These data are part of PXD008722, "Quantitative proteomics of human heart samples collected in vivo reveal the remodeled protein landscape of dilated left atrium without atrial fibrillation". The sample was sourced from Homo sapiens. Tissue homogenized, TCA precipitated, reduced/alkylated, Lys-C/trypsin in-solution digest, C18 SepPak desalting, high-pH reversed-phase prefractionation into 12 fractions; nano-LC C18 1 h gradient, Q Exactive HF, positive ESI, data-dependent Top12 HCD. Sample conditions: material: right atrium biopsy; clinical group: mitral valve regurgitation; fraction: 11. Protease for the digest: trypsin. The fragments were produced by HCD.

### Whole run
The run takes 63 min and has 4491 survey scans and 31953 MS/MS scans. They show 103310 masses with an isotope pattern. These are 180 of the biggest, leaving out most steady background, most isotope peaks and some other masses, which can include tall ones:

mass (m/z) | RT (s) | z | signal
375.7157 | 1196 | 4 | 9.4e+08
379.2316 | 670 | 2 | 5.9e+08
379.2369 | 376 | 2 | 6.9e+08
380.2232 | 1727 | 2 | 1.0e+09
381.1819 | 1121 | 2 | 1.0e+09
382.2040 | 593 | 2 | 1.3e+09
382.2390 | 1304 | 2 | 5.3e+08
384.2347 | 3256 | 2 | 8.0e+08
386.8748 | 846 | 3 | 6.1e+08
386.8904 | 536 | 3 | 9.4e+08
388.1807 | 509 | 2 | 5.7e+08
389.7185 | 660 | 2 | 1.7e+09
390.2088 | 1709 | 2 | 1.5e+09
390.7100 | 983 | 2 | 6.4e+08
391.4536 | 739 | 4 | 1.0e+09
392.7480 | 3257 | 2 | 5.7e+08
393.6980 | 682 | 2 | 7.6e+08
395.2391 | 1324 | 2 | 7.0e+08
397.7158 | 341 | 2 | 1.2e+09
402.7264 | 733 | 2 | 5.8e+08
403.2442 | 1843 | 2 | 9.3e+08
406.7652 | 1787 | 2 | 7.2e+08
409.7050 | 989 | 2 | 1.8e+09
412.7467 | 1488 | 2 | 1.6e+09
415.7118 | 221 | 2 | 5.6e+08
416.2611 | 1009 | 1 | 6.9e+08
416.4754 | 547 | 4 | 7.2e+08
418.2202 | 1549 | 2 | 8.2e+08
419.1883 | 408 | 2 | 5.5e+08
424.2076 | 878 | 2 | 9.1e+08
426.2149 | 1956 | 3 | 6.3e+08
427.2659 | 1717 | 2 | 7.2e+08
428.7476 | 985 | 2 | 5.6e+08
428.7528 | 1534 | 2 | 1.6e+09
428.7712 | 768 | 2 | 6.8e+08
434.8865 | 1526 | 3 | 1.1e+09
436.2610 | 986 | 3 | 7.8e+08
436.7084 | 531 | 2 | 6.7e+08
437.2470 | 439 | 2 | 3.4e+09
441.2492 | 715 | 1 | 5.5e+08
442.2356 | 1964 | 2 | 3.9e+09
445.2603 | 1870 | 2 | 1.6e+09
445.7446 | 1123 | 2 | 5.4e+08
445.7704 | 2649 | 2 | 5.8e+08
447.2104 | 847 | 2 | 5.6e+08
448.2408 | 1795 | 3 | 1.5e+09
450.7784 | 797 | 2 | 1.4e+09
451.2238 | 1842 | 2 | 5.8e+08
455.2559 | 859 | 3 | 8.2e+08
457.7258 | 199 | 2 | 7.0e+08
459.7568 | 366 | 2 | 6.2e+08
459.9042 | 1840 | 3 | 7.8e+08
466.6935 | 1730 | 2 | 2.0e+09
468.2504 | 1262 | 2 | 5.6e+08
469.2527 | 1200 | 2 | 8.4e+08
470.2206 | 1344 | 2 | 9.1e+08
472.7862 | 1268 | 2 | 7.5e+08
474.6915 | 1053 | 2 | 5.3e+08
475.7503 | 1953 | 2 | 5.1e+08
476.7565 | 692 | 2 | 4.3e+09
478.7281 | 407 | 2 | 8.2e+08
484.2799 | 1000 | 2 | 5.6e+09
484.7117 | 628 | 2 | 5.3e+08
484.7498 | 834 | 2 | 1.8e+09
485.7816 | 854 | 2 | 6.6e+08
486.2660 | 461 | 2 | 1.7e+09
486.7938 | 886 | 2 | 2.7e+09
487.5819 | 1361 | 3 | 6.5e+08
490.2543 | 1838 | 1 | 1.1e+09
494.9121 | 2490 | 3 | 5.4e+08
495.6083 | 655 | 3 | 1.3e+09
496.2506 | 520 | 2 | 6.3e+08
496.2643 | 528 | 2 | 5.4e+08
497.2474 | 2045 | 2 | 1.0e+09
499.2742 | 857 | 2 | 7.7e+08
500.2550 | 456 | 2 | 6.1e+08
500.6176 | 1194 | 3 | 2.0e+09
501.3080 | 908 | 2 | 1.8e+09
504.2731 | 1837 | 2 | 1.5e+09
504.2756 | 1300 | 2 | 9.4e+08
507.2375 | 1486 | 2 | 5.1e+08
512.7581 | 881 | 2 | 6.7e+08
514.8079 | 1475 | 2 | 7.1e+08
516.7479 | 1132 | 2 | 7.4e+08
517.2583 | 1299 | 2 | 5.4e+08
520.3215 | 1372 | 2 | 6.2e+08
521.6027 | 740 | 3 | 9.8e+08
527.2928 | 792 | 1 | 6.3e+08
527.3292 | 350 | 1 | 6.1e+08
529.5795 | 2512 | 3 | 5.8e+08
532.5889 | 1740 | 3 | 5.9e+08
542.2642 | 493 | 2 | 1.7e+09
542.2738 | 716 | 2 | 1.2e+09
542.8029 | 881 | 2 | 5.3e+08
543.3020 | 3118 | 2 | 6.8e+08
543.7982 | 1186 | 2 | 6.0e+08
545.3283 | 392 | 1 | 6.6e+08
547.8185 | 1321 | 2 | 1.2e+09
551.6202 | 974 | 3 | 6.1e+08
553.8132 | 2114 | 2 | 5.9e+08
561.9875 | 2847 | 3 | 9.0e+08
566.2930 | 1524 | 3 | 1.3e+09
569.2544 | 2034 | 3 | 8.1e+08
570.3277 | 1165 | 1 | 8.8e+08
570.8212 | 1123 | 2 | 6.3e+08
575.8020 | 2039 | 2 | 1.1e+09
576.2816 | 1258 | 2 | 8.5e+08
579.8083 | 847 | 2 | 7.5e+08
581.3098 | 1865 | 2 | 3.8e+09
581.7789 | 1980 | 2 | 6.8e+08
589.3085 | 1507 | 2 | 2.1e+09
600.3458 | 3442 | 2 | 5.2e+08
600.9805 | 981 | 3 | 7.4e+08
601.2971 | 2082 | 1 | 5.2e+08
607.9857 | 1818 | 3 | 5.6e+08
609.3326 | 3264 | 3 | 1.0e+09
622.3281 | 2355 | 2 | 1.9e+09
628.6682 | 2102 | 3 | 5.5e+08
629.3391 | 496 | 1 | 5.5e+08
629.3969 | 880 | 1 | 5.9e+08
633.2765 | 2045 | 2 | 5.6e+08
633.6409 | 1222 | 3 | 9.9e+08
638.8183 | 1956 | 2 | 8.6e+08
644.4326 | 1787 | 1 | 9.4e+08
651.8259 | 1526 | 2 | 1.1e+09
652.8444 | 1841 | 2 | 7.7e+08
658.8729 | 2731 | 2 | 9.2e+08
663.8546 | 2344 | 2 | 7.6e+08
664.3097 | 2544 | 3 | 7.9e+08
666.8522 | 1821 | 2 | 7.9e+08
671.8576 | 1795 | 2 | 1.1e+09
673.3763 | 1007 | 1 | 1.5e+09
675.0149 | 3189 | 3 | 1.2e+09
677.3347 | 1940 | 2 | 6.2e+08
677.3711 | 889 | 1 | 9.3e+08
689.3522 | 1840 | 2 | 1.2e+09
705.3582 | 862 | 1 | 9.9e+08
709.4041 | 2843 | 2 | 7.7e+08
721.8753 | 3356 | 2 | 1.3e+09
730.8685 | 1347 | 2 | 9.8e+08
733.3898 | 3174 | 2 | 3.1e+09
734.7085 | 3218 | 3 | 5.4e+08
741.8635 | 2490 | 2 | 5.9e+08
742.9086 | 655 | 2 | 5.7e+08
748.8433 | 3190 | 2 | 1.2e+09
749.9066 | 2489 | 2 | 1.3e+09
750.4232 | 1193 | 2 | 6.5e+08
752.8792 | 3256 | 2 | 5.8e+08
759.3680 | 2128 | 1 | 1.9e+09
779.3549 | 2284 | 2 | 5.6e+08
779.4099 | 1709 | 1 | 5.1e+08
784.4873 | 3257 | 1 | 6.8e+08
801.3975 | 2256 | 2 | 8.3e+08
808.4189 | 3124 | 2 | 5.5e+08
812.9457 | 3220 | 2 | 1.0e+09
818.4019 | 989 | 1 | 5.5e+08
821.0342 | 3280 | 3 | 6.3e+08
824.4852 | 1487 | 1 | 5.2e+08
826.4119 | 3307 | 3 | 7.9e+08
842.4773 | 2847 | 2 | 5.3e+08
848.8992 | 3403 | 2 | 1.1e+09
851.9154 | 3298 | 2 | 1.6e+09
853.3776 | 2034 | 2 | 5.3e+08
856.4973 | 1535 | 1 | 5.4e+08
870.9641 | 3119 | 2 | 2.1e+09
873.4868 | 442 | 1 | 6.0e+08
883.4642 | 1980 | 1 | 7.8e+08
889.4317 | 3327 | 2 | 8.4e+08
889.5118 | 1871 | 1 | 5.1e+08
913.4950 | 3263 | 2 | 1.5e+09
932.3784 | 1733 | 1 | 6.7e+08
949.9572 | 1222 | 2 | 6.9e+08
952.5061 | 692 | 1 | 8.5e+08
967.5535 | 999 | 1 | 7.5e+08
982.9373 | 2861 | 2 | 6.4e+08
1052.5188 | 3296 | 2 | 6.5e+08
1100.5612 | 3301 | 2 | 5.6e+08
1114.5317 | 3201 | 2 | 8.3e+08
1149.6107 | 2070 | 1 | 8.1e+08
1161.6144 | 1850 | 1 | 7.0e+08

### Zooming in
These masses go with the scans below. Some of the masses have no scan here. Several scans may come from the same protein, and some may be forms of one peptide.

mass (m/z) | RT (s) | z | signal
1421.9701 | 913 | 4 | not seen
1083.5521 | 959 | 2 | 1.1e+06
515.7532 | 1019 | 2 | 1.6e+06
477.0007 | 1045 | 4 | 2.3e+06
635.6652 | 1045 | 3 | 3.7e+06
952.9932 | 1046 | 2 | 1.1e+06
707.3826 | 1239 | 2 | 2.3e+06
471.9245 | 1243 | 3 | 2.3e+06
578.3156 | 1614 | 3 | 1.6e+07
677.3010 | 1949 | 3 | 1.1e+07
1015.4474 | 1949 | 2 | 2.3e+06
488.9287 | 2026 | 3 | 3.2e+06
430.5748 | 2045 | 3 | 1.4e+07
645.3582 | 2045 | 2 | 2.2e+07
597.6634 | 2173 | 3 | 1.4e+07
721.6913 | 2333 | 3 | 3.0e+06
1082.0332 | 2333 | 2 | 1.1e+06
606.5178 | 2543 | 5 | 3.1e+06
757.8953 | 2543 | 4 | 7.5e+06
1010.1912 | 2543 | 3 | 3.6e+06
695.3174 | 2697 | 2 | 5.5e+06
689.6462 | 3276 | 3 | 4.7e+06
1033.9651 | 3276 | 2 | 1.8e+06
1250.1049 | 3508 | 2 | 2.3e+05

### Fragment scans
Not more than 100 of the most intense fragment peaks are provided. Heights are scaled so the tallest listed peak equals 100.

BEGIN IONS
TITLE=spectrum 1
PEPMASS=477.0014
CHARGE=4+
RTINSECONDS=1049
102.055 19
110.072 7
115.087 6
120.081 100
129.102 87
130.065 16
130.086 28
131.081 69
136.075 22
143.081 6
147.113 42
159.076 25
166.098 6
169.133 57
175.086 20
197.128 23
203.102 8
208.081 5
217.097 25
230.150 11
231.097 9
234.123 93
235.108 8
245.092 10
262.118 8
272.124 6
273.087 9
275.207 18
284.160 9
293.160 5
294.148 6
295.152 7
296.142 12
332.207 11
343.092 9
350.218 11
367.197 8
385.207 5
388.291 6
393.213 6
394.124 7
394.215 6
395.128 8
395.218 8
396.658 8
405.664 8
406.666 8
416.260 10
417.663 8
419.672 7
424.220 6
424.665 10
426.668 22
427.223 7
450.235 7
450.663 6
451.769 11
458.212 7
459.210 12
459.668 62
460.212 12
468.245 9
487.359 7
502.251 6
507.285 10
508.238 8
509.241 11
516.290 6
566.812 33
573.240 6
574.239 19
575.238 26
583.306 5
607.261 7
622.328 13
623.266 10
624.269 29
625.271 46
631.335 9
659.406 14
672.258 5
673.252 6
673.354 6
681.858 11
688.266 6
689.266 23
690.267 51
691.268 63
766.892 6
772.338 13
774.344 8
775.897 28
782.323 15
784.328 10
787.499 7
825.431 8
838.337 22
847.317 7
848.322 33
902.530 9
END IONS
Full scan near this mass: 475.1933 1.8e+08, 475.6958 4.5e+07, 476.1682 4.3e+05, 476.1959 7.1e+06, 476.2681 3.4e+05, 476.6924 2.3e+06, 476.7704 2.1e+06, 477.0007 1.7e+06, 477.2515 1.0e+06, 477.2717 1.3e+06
Rank 1: SAPVSTTETEDKGDVIKK (confidence 99%)
Assigned peaks: 147.113 y1 | 275.207 y2 | 388.291 y3 | 487.359 y4 | 659.406 y6 | 787.499 y7 | 902.530 y8 | 451.769 y8²⁺ | 516.290 y9²⁺ | 566.812 y10²⁺ | 631.335 y11²⁺ | 681.858 y12²⁺ | 775.897 y14²⁺ | 825.431 y15²⁺ | 159.076 b2 | 129.102 y1-H2O | 130.086 y1-NH3 | 507.285 y9-H2O²⁺ | 622.328 y11-H2O²⁺ | 766.892 y14-H2O²⁺ | 424.220 b5-H2O | 131.081 a2 | 272.124 internal GDV | 284.160 internal PVS | 385.207 internal PVST | 102.055 imm. E

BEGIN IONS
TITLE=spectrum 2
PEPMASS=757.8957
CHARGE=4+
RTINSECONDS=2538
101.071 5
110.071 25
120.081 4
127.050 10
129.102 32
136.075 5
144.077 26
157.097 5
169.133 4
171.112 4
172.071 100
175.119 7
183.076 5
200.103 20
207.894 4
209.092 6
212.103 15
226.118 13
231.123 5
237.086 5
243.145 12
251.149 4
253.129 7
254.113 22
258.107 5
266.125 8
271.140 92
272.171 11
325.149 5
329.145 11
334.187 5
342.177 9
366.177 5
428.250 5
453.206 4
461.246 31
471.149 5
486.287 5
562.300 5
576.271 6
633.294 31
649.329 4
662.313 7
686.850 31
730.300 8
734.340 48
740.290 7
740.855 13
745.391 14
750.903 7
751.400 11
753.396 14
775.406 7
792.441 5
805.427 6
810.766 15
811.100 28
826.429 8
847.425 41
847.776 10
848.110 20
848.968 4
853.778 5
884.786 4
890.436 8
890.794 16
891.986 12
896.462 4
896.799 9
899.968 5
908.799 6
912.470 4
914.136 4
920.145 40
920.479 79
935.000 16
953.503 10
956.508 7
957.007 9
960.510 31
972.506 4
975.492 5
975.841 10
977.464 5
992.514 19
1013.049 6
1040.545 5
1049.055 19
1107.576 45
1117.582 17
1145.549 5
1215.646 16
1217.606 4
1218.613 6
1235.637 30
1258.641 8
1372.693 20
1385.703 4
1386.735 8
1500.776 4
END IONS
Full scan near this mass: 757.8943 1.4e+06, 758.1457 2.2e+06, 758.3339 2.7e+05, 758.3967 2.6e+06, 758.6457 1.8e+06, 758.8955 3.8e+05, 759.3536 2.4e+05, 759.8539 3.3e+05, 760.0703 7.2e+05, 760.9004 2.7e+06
Rank 1: NGVAQEPVHLDSPAIKHQFLLTGDTQGR (confidence 99%)
Assigned peaks: 175.119 y1 | 461.246 y4 | 231.123 y4²⁺ | 576.271 y5 | 633.294 y6 | 734.340 y7 | 847.425 y8 | 960.510 y9 | 1107.576 y10 | 1235.637 y11 | 1372.693 y12 | 686.850 y12²⁺ | 1500.776 y13 | 750.903 y13²⁺ | 935.000 y17²⁺ | 992.514 y18²⁺ | 1049.055 y19²⁺ | 1117.582 y20²⁺ | 745.391 y20³⁺ | 1215.646 y22²⁺ | 810.766 y22³⁺ | 853.778 y23³⁺ | 896.462 y24³⁺ | 920.145 y25³⁺ | 172.071 b2 | 271.140 b3 | 342.177 b4 | 1218.613 y11-NH3 | 1040.545 y19-NH3²⁺ | 253.129 b3-H2O | 254.113 b3-NH3 | 325.149 b4-NH3 | 453.206 b5-NH3 | 144.077 a2 | 243.145 a3 | 753.396 parent-H2O⁴⁺ | 129.102 internal GV-CO | 157.097 internal GV | 171.112 internal VA | 200.103 internal AQ | 251.149 internal HL | 258.107 internal QE | 266.125 internal HQ | 329.145 internal AQE | 334.187 internal PVH | 366.177 internal HLD | 562.300 internal PVHLD | 649.329 internal PVHLDS | 101.071 imm. Q | 110.071 imm. H | 120.081 imm. F | 751.400 y13²⁺ M+1 | 811.100 y22³⁺ M+1 | 896.799 y24³⁺ M+1 | 920.479 y25³⁺ M+1

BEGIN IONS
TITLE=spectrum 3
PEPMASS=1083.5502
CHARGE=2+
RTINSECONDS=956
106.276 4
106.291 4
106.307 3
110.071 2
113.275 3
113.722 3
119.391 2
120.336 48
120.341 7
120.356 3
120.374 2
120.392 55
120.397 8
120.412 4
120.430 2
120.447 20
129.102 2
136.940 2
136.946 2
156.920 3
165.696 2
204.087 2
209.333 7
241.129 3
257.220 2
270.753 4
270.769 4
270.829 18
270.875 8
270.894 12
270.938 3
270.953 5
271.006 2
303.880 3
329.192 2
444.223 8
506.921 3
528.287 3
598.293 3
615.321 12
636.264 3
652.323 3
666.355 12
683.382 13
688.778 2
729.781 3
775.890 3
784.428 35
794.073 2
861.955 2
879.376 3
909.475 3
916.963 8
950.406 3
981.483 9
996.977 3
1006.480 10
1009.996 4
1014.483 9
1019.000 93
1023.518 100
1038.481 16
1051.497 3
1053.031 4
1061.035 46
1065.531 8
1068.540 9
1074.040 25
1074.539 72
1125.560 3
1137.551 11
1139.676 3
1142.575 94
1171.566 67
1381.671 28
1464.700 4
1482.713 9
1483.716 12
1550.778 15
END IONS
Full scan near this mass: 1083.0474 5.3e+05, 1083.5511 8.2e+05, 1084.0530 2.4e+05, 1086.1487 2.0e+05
Rank 1: TRAAQSPPVDSAAETPPREGK picked at isotope +1 (confidence 90%)
Assigned peaks: 683.382 y6 | 784.428 y7 | 1142.575 y11 | 1550.778 y15 | 775.890 y15²⁺ | 329.192 b3 | 528.287 b5 | 615.321 b6 | 1023.518 b10 | 1381.671 b14 | 1482.713 b15 | 916.963 b18²⁺ | 981.483 b19²⁺ | 1009.996 b20²⁺ | 129.102 y1-H2O | 666.355 y6-NH3 | 1125.560 y11-NH3 | 241.129 b2-NH3 | 598.293 b6-NH3 | 1464.700 b15-H2O | 1074.040 parent-H2O²⁺ | 1074.539 parent-NH3²⁺ | 1483.716 b15 M+1

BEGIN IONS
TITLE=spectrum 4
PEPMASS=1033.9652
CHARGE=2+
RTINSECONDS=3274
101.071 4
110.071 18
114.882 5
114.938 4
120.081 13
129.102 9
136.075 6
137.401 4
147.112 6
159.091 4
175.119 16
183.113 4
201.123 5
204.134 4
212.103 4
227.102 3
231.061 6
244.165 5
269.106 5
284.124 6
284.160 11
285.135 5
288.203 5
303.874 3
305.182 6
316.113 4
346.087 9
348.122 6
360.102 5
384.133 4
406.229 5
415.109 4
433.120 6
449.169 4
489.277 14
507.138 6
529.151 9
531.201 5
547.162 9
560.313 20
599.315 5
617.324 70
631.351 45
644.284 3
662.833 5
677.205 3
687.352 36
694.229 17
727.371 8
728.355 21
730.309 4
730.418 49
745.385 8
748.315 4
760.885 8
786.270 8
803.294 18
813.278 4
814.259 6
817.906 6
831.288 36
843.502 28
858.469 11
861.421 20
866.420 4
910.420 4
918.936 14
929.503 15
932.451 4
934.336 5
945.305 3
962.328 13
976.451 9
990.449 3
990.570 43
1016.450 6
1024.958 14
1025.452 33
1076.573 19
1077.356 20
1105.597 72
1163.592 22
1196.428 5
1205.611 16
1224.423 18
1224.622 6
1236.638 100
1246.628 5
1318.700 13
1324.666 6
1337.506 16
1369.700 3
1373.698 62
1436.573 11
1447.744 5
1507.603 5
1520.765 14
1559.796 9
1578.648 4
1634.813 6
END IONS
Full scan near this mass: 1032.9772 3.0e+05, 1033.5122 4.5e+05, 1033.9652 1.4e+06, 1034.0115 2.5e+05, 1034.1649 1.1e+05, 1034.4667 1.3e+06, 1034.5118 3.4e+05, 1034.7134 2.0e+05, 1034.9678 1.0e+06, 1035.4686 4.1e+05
Rank 1: DDDSNFHMDFIVAASNLR (confidence 99%)
Assigned peaks: 175.119 y1 | 288.203 y2 | 489.277 y4 | 560.313 y5 | 631.351 y6 | 730.418 y7 | 843.502 y8 | 990.570 y9 | 1105.597 y10 | 1236.638 y11 | 1373.698 y12 | 687.352 y12²⁺ | 1520.765 y13 | 760.885 y13²⁺ | 1634.813 y14 | 817.906 y14²⁺ | 861.421 y15²⁺ | 918.936 y16²⁺ | 976.451 y17²⁺ | 231.061 b2 | 346.087 b3 | 433.120 b4 | 547.162 b5 | 694.229 b6 | 831.288 b7 | 962.328 b8 | 1077.356 b9 | 1224.423 b10 | 1337.506 b11 | 1436.573 b12 | 1507.603 b13 | 1578.648 b14 | 910.420 y16-NH3²⁺ | 415.109 b4-H2O | 529.151 b5-H2O | 677.205 b6-NH3 | 813.278 b7-H2O | 814.259 b7-NH3 | 945.305 b8-NH3 | 803.294 a7 | 934.336 a8 | 1196.428 a10 | 1024.958 parent-H2O²⁺ | 1025.452 parent-NH3²⁺ | 269.106 internal HM | 285.135 internal FH | 384.133 internal HMD | 531.201 internal FHMD | 110.071 imm. H | 120.081 imm. F

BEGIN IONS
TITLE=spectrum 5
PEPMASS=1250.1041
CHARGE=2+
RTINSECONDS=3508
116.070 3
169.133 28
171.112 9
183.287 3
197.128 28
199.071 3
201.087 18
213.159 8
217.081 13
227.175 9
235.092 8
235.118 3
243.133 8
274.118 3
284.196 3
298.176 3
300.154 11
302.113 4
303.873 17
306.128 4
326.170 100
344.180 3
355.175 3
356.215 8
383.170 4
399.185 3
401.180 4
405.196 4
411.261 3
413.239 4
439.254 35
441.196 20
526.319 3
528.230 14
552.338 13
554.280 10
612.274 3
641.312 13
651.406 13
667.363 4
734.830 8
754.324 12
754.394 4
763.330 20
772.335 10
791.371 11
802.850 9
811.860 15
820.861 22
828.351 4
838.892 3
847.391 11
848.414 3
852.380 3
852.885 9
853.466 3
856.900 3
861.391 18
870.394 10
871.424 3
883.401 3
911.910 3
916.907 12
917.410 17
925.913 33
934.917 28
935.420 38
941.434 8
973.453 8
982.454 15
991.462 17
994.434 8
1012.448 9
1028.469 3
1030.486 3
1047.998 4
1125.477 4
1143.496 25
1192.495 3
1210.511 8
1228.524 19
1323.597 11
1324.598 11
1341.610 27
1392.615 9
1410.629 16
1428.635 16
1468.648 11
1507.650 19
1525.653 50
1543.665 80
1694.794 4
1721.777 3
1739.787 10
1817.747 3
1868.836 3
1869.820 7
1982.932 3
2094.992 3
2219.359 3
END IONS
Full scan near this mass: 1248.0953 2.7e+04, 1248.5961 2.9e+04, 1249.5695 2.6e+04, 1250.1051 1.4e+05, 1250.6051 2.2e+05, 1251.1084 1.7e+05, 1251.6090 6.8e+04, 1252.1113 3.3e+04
Rank 1: S[Formyl]WVPHTFESELSDPVELLVAES (confidence 85%)
Assigned peaks: 235.092 y2 | 306.128 y3 | 405.196 y4 | 302.113 b2 | 401.180 b3 | 883.401 b7 | 1012.448 b8 | 1228.524 b10 | 1341.610 b11 | 1428.635 b12 | 1543.665 b13 | 772.335 b13²⁺ | 820.861 b14²⁺ | 1739.787 b15 | 870.394 b15²⁺ | 1868.836 b16 | 934.917 b16²⁺ | 991.462 b17²⁺ | 2094.992 b18 | 1047.998 b18²⁺ | 217.081 y2-H2O | 383.170 b3-H2O | 994.434 b8-H2O | 1210.511 b10-H2O | 1323.597 b11-H2O | 1410.629 b12-H2O | 1525.653 b13-H2O | 763.330 b13-H2O²⁺ | 811.860 b14-H2O²⁺ | 1721.777 b15-H2O | 861.391 b15-H2O²⁺ | 925.913 b16-H2O²⁺ | 982.454 b17-H2O²⁺ | 274.118 a2 | 169.133 internal VP-CO | 171.112 internal VA | 197.128 internal VP | 201.087 internal AE | 213.159 internal LV | 227.175 internal LL | 235.118 internal PH | 243.133 internal EL | 284.196 internal LVA | 300.154 internal VAE | 326.170 internal PVE | 356.215 internal ELL | 399.185 internal SDPV | 413.239 internal LVAE | 439.254 internal PVEL | 441.196 internal DPVE | 552.338 internal PVELL | 612.274 internal PHTFE | 651.406 internal PVELLV | 935.420 b16²⁺ M+1 | 1324.598 b11-H2O M+1

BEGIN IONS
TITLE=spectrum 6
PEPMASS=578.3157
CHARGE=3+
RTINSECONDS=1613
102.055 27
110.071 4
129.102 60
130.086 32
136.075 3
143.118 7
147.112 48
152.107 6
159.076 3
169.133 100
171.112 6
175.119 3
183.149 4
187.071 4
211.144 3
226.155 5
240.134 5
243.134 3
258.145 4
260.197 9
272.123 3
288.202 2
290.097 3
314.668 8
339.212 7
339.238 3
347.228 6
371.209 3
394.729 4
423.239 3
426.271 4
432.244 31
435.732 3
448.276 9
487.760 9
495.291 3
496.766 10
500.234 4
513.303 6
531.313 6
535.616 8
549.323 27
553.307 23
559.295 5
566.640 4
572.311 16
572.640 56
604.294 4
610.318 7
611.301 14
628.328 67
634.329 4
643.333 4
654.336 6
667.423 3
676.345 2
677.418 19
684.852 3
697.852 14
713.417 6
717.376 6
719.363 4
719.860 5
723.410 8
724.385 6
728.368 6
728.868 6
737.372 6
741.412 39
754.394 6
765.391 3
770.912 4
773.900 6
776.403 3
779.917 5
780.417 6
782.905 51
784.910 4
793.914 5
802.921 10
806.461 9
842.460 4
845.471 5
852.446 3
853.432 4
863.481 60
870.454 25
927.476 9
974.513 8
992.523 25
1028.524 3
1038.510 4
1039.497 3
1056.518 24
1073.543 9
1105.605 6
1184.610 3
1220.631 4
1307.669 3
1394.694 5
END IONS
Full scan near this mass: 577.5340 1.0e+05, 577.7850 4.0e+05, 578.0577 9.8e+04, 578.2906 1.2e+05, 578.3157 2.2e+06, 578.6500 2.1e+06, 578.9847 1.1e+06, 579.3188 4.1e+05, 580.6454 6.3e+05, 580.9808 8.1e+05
Rank 1: LFVFGLQ[Deamidated]GEIVEQPR (confidence 30%)
Assigned peaks: 175.119 y1 | 628.328 y5 | 314.668 y5²⁺ | 741.412 y6 | 371.209 y6²⁺ | 870.454 y7 | 435.732 y7²⁺ | 927.476 y8 | 1056.518 y9 | 806.461 b7 | 863.481 b8 | 992.523 b9 | 1105.605 b10 | 610.318 y5-H2O | 611.301 y5-NH3 | 723.410 y6-H2O | 724.385 y6-NH3 | 852.446 y7-H2O | 853.432 y7-NH3 | 1038.510 y9-H2O | 1039.497 y9-NH3 | 728.368 y13-NH3²⁺ | 845.471 b8-H2O | 974.513 b9-H2O | 572.311 parent-H2O³⁺ | 572.640 parent-NH3³⁺ | 102.055 imm. E | 728.868 y13-NH3²⁺ M+1

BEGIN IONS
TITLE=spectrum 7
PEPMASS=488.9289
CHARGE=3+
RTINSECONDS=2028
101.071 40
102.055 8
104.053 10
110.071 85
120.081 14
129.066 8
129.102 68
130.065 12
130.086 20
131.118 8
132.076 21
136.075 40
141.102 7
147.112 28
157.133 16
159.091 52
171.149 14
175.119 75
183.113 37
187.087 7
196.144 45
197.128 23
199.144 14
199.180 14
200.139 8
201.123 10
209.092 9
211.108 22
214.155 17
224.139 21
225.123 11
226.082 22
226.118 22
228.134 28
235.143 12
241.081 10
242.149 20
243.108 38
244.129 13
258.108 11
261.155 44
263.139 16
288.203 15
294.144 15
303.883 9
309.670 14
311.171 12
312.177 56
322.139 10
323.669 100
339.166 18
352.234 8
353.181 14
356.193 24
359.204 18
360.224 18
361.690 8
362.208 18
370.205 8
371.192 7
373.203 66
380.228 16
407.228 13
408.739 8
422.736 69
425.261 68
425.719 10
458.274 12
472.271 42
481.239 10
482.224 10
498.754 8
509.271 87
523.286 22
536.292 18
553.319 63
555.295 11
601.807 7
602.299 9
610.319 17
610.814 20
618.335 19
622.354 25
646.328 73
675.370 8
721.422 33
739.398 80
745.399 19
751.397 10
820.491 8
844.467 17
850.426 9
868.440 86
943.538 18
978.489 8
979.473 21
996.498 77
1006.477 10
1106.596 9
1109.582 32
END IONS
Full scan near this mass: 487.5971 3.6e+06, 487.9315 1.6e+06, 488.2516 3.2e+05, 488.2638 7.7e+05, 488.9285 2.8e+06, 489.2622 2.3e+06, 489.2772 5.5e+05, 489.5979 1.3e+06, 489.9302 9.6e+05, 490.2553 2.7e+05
Rank 1: LNQLQEWQLHR (confidence 99%)
Assigned peaks: 175.119 y1 | 312.177 y2 | 425.261 y3 | 553.319 y4 | 739.398 y5 | 370.205 y5²⁺ | 868.440 y6 | 996.498 y7 | 498.754 y7²⁺ | 1109.582 y8 | 555.295 y8²⁺ | 228.134 b2 | 356.193 b3 | 536.292 y4-NH3 | 361.690 y5-NH3²⁺ | 850.426 y6-H2O | 425.719 y6-H2O²⁺ | 978.489 y7-H2O | 979.473 y7-NH3 | 610.319 y9-H2O²⁺ | 610.814 y9-NH3²⁺ | 211.108 b2-NH3 | 339.166 b3-NH3 | 200.139 a2 | 353.181 internal LQE-H2O | 371.192 internal LQE | 101.071 imm. Q | 102.055 imm. E | 110.071 imm. H | 159.091 imm. W

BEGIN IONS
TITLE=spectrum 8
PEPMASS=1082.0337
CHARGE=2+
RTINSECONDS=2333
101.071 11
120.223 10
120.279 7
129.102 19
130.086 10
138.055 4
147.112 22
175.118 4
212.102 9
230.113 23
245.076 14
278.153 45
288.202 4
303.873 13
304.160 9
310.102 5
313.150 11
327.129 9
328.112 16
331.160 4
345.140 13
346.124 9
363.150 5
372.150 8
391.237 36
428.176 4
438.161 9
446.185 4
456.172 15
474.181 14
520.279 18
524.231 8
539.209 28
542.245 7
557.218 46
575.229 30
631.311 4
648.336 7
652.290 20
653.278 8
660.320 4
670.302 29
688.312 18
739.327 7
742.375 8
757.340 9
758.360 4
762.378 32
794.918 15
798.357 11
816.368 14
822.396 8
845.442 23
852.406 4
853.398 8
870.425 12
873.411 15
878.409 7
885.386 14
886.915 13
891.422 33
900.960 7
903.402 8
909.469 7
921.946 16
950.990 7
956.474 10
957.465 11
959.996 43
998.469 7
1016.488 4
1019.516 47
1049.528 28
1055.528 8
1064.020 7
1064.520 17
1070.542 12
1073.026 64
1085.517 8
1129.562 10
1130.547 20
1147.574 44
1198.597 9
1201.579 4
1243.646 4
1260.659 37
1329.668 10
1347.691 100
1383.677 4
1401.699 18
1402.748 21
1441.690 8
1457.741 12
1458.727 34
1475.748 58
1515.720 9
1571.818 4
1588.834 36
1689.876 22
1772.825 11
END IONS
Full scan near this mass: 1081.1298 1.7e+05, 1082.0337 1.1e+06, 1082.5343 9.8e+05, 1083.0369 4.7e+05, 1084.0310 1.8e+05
Rank 1: EDTQTLQSLQKENQELMK (confidence 99%)
Assigned peaks: 147.112 y1 | 278.153 y2 | 391.237 y3 | 520.279 y4 | 648.336 y5 | 762.378 y6 | 891.422 y7 | 1019.516 y8 | 1147.574 y9 | 1260.659 y10 | 1347.691 y11 | 1475.748 y12 | 1588.834 y13 | 794.918 y13²⁺ | 1689.876 y14 | 845.442 y14²⁺ | 909.469 y15²⁺ | 959.996 y16²⁺ | 245.076 b2 | 346.124 b3 | 474.181 b4 | 575.229 b5 | 688.312 b6 | 816.368 b7 | 903.402 b8 | 1016.488 b9 | 1515.720 b13 | 758.360 b13²⁺ | 822.396 b14²⁺ | 1772.825 b15 | 886.915 b15²⁺ | 129.102 y1-H2O | 130.086 y1-NH3 | 631.311 y5-NH3 | 873.411 y7-H2O | 1129.562 y9-H2O | 1130.547 y9-NH3 | 1329.668 y11-H2O | 1457.741 y12-H2O | 1458.727 y12-NH3 | 1571.818 y13-NH3 | 900.960 y15-NH3²⁺ | 950.990 y16-H2O²⁺ | 328.112 b3-H2O | 456.172 b4-H2O | 557.218 b5-H2O | 670.302 b6-H2O | 798.357 b7-H2O | 885.386 b8-H2O | 998.469 b9-H2O | 1383.677 b12-H2O | 878.409 b15-NH3²⁺ | 446.185 a4 | 660.320 a6 | 1073.026 parent-H2O²⁺ | 212.102 internal TQ-H2O | 230.113 internal TQ | 313.150 internal TQT-H2O | 327.129 internal DTQ-H2O | 331.160 internal TQT | 345.140 internal DTQ | 372.150 internal ENQ | 101.071 imm. Q

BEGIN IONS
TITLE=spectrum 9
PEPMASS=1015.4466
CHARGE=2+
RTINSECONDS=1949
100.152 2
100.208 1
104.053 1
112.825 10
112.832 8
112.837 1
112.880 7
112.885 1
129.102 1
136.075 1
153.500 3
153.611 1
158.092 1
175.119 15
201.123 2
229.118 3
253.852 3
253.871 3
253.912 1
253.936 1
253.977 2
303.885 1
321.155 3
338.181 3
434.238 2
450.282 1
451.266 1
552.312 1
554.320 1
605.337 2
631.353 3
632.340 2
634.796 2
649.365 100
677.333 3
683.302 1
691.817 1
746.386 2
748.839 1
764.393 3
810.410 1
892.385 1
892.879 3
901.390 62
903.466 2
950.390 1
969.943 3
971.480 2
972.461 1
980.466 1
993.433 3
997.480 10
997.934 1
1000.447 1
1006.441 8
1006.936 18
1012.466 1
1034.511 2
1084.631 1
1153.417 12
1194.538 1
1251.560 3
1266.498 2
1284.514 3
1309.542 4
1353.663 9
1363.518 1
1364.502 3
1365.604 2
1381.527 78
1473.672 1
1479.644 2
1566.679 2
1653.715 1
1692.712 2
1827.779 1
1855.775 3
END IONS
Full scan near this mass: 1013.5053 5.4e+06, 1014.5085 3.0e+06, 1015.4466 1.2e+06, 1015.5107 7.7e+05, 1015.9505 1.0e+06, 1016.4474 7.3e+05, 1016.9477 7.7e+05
Rank 1: IDMSSNNGC[Carbamidomethyl]MRDPTLYR (confidence 99%)
Assigned peaks: 175.119 y1 | 338.181 y2 | 451.266 y3 | 552.312 y4 | 649.365 y5 | 764.393 y6 | 634.796 y10²⁺ | 691.817 y11²⁺ | 748.839 y12²⁺ | 901.390 y15²⁺ | 229.118 b2 | 1266.498 b11 | 1381.527 b12 | 1692.712 b15 | 1855.775 b16 | 158.092 y1-NH3 | 321.155 y2-NH3 | 434.238 y3-NH3 | 631.353 y5-H2O | 632.340 y5-NH3 | 746.386 y6-H2O | 903.466 y7-NH3 | 1034.511 y8-NH3 | 1194.538 y9-NH3 | 1251.560 y10-NH3 | 1365.604 y11-NH3 | 683.302 y11-NH3²⁺ | 1479.644 y12-NH3 | 1566.679 y13-NH3 | 1653.715 y14-NH3 | 892.385 y15-H2O²⁺ | 892.879 y15-NH3²⁺ | 950.390 y16-NH3²⁺ | 1363.518 b12-H2O | 1364.502 b12-NH3 | 201.123 a2 | 1827.779 a16 | 1006.441 parent-H2O²⁺ | 1006.936 parent-NH3²⁺ | 104.053 imm. M | 136.075 imm. Y

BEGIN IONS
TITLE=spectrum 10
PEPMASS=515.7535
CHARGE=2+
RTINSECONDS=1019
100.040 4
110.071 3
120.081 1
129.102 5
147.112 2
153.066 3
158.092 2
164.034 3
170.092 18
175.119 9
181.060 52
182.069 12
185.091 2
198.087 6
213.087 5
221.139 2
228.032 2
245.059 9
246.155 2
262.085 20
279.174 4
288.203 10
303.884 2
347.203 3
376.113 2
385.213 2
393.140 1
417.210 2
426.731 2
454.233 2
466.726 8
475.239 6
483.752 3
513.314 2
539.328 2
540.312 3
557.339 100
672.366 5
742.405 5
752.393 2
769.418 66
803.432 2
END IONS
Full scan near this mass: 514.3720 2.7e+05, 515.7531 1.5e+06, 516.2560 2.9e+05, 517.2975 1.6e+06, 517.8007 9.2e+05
Rank 1: NM[Oxidation]PDPITAR (confidence 99%)
Assigned peaks: 175.119 y1 | 246.155 y2 | 347.203 y3 | 557.339 y5 | 279.174 y5²⁺ | 672.366 y6 | 769.418 y7 | 385.213 y7²⁺ | 262.085 b2 | 158.092 y1-NH3 | 539.328 y5-H2O | 540.312 y5-NH3 | 752.393 y7-NH3 | 198.087 b2-CH4SO | 245.059 b2-NH3 | 483.752 parent-CH4SO²⁺ | 185.091 internal PD-CO | 213.087 internal PD

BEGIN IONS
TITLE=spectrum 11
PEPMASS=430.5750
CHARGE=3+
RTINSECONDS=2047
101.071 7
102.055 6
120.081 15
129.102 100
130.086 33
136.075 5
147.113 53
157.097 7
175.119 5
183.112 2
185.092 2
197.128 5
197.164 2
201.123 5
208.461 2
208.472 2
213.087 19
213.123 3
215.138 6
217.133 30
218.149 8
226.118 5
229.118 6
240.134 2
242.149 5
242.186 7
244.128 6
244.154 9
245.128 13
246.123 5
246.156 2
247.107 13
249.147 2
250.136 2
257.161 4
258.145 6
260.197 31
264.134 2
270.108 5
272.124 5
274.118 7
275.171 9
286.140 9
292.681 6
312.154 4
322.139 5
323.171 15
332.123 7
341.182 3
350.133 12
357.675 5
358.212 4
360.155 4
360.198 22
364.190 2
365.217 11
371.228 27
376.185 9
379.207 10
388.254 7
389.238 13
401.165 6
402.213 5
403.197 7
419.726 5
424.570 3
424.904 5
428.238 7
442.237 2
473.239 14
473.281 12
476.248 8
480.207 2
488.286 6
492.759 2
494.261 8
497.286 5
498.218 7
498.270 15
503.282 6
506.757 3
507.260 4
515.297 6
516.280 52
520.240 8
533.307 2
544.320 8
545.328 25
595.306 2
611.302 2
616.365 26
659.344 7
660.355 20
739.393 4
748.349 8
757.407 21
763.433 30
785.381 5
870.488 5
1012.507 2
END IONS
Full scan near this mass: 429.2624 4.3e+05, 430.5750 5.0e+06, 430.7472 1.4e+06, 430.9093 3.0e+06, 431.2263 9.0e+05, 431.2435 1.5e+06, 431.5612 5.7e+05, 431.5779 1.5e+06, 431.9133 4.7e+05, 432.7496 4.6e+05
Rank 1: QYKLPDGVEIK (confidence 99%)
Assigned peaks: 147.113 y1 | 260.197 y2 | 389.238 y3 | 545.328 y5 | 660.355 y6 | 757.407 y7 | 379.207 y7²⁺ | 870.488 y8 | 533.307 b4 | 129.102 y1-H2O | 130.086 y1-NH3 | 242.186 y2-H2O | 371.228 y3-H2O | 739.393 y7-H2O | 274.118 b2-H2O | 402.213 b3-H2O | 403.197 b3-NH3 | 515.297 b4-H2O | 516.280 b4-NH3 | 364.190 b6-H2O²⁺ | 785.381 b7-NH3 | 442.237 b8-H2O²⁺ | 1012.507 b9-H2O | 506.757 b9-H2O²⁺ | 101.071 a1 | 264.134 a2 | 424.570 parent-H2O³⁺ | 270.108 internal PDG | 272.124 internal DGV | 286.140 internal GVE | 401.165 internal DGVE | 498.218 internal PDGVE | 611.302 internal PDGVEI | 102.055 imm. E | 136.075 imm. Y
Probable co-eluting peptide: PFLDIQK, 2+, precursor 430.75. Ions: 245.128 b2 | 275.171 y2 | 358.212 b3 | 388.254 y3 | 473.239 b4 | 503.282 y4 | 616.365 y5 | 763.433 y6

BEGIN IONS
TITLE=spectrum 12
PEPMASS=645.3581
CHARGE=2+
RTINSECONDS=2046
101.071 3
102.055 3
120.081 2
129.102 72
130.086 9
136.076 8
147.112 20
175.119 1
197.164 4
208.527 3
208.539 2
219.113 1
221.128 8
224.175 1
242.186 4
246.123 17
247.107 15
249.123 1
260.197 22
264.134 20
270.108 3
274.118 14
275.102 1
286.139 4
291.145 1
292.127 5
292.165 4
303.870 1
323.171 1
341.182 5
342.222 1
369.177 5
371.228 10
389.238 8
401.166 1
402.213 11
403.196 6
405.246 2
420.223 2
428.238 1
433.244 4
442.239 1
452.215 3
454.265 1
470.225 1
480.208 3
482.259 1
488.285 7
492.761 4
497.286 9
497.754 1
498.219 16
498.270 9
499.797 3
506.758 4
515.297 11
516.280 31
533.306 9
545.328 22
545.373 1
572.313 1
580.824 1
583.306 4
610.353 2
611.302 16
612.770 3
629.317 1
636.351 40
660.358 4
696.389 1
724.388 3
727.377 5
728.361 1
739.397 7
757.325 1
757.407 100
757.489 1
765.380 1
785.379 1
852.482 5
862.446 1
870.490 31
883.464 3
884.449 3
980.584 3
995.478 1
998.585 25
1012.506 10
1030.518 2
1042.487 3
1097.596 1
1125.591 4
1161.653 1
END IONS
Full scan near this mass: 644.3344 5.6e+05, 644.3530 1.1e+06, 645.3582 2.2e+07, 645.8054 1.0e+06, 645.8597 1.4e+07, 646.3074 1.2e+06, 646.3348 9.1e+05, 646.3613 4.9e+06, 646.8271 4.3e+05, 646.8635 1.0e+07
Same neutral mass as scan 11, at another charge and at about the same time. Shared peaks include scan 11's b4, y1, y2, y3, y5, y6, y7 and y8.
Rank 1: QYKLPDGVEIK (confidence 99%)
Assigned peaks: 147.112 y1 | 260.197 y2 | 389.238 y3 | 545.328 y5 | 660.358 y6 | 757.407 y7 | 870.490 y8 | 998.585 y9 | 499.797 y9²⁺ | 1161.653 y10 | 292.127 b2 | 420.223 b3 | 533.306 b4 | 1030.518 b9 | 129.102 y1-H2O | 130.086 y1-NH3 | 242.186 y2-H2O | 371.228 y3-H2O | 739.397 y7-H2O | 852.482 y8-H2O | 980.584 y9-H2O | 274.118 b2-H2O | 275.102 b2-NH3 | 402.213 b3-H2O | 403.196 b3-NH3 | 515.297 b4-H2O | 516.280 b4-NH3 | 727.377 b6-H2O | 728.361 b6-NH3 | 785.379 b7-NH3 | 883.464 b8-H2O | 884.449 b8-NH3 | 442.239 b8-H2O²⁺ | 1012.506 b9-H2O | 506.758 b9-H2O²⁺ | 1125.591 b10-H2O | 101.071 a1 | 264.134 a2 | 636.351 parent-H2O²⁺ | 270.108 internal PDG | 286.139 internal GVE | 292.165 internal YK | 369.177 internal PDGV | 401.166 internal DGVE | 405.246 internal YKL | 454.265 internal KLPD | 498.219 internal PDGVE | 611.302 internal PDGVEI | 102.055 imm. E | 136.076 imm. Y

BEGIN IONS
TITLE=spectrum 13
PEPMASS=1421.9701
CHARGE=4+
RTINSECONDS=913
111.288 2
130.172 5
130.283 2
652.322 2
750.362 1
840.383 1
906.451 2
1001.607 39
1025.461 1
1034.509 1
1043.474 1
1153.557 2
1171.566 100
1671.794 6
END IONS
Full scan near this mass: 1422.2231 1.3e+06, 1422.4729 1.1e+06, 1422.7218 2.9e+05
Rank 1: no peptide assigned

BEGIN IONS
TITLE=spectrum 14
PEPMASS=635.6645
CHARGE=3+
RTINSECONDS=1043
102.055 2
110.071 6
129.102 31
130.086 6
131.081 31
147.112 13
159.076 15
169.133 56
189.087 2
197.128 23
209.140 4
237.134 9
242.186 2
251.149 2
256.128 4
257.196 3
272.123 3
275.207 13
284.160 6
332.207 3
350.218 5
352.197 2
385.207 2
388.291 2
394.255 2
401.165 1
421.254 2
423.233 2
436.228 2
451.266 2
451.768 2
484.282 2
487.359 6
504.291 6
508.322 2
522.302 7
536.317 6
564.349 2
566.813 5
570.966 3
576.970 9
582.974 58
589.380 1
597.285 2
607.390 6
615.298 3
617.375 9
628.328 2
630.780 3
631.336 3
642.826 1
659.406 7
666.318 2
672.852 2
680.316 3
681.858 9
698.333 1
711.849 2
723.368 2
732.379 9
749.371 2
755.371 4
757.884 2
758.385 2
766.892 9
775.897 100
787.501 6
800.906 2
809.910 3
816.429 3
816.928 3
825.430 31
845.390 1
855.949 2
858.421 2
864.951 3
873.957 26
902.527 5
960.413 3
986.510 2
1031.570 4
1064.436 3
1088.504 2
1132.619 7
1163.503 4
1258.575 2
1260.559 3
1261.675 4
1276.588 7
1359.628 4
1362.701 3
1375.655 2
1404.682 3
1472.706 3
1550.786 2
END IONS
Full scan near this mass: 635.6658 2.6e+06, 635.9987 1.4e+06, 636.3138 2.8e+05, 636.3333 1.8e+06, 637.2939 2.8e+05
Same neutral mass as scan 1, in a different charge state and at about the same time. The peaks in common include that scan's y7, y8, y8²⁺, y10²⁺, y11²⁺, y12²⁺, y14²⁺ and y15²⁺.
Rank 1: SAPVSTTETEDKGDVIKK (confidence 99%)
Assigned peaks: 147.112 y1 | 275.207 y2 | 388.291 y3 | 487.359 y4 | 659.406 y6 | 787.501 y7 | 394.255 y7²⁺ | 902.527 y8 | 451.768 y8²⁺ | 1031.570 y9 | 1132.619 y10 | 566.813 y10²⁺ | 631.336 y11²⁺ | 1362.701 y12 | 681.858 y12²⁺ | 732.379 y13²⁺ | 1550.786 y14 | 775.897 y14²⁺ | 825.430 y15²⁺ | 873.957 y16²⁺ | 582.974 y16³⁺ | 159.076 b2 | 256.128 b3 | 129.102 y1-H2O | 130.086 y1-NH3 | 257.196 y2-H2O | 672.852 y12-H2O²⁺ | 766.892 y14-H2O²⁺ | 816.429 y15-H2O²⁺ | 864.951 y16-H2O²⁺ | 131.081 a2 | 169.133 internal PV-CO | 189.087 internal ST | 197.128 internal PV | 242.186 internal IK | 272.123 internal GDV | 284.160 internal PVS | 385.207 internal PVST | 615.298 internal PVSTTE | 102.055 imm. E | 816.928 y15-H2O²⁺ M+1

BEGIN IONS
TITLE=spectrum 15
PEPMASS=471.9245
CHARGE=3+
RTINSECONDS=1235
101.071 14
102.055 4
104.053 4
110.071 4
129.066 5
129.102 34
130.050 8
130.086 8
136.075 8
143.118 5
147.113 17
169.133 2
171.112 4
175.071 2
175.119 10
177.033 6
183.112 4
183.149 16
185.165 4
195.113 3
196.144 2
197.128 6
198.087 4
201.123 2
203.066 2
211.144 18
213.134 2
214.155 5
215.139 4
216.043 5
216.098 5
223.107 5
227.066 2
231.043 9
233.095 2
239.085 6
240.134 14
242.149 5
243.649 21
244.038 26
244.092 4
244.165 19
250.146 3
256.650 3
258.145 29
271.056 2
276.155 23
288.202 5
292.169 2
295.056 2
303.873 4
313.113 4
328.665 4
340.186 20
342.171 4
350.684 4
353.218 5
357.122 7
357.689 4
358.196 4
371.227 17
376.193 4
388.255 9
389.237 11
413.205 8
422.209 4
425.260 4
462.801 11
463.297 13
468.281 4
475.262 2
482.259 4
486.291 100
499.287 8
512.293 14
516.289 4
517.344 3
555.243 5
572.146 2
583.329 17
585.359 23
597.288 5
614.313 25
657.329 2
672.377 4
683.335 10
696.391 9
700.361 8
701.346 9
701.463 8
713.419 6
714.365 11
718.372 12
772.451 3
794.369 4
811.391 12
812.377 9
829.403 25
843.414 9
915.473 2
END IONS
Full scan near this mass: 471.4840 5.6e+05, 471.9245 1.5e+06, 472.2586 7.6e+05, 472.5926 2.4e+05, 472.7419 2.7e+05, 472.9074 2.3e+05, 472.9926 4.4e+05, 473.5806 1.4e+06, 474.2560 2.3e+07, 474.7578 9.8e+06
Rank 1: KEIQDSQVPLEK (confidence 99%)
Assigned peaks: 147.113 y1 | 276.155 y2 | 389.237 y3 | 486.291 y4 | 243.649 y4²⁺ | 585.359 y5 | 713.419 y6 | 915.473 y8 | 258.145 b2 | 371.227 b3 | 499.287 b4 | 250.146 b4²⁺ | 614.313 b5 | 701.346 b6 | 829.403 b7 | 129.102 y1-H2O | 130.086 y1-NH3 | 468.281 y4-H2O | 696.391 y6-NH3 | 240.134 b2-H2O | 353.218 b3-H2O | 482.259 b4-NH3 | 597.288 b5-NH3 | 683.335 b6-H2O | 342.171 b6-H2O²⁺ | 811.391 b7-H2O | 812.377 b7-NH3 | 169.133 internal VP-CO | 175.071 internal DS-CO | 183.149 internal PL-CO | 197.128 internal VP | 198.087 internal SQ-H2O | 203.066 internal DS | 211.144 internal PL | 214.155 internal IQ-CO | 216.098 internal SQ | 242.149 internal IQ | 244.092 internal QD | 340.186 internal PLE | 101.071 imm. Q | 102.055 imm. E

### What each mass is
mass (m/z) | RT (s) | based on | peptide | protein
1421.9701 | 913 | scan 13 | not assigned | -
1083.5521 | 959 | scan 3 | TRAAQSPPVDSAAETPPREGK picked at isotope +1 | HSPB3
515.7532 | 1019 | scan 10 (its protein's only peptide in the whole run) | NM[Oxidation]PDPITAR | RBBP9 (rests on one peptide)
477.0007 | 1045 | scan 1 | SAPVSTTETEDKGDVIKK | VPS13A
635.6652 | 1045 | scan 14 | SAPVSTTETEDKGDVIKK | VPS13A
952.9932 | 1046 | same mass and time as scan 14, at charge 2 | SAPVSTTETEDKGDVIKK | VPS13A
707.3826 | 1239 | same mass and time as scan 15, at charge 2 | KEIQDSQVPLEK | NES
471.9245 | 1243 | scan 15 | KEIQDSQVPLEK | NES
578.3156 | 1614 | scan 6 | LFVFGLQ[Deamidated]GEIVEQPR (only a guess) | TRAPPC9, if the peptide is right
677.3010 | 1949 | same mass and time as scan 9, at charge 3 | IDMSSNNGC[Carbamidomethyl]MRDPTLYR | EPRS1
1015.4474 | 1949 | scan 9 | IDMSSNNGC[Carbamidomethyl]MRDPTLYR | EPRS1
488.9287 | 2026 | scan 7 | LNQLQEWQLHR | LRRC39
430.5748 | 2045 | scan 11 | QYKLPDGVEIK | HSPB3
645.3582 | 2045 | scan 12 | QYKLPDGVEIK | HSPB3
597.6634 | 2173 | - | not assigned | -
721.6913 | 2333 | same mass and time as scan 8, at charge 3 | EDTQTLQSLQKENQELMK | NES
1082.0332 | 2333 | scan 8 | EDTQTLQSLQKENQELMK | NES
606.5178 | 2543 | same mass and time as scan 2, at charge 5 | NGVAQEPVHLDSPAIKHQFLLTGDTQGR | A1BG
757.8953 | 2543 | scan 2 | NGVAQEPVHLDSPAIKHQFLLTGDTQGR | A1BG
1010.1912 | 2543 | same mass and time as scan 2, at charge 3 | NGVAQEPVHLDSPAIKHQFLLTGDTQGR | A1BG
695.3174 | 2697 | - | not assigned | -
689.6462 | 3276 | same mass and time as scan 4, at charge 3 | DDDSNFHMDFIVAASNLR | UBA1
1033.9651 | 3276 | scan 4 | DDDSNFHMDFIVAASNLR | UBA1
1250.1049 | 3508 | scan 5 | S[Formyl]WVPHTFESELSDPVELLVAES | A1BG

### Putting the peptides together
- Scans 2 and 5: 2 peptides of Alpha-1B-glycoprotein (A1BG, P04217). These scans cover residues 63-90 and 474-495 of its 495 residues.
- Scans 3, 11 and 12: 2 peptides of Heat shock protein beta-3 (HSPB3, Q12988). These scans cover residues 48-68 and 117-127 of its 150 residues.
- Scans 8 and 15: 2 peptides of Nestin (NES, P48681). These scans cover residues 532-543 and 620-637 of its 1621 residues.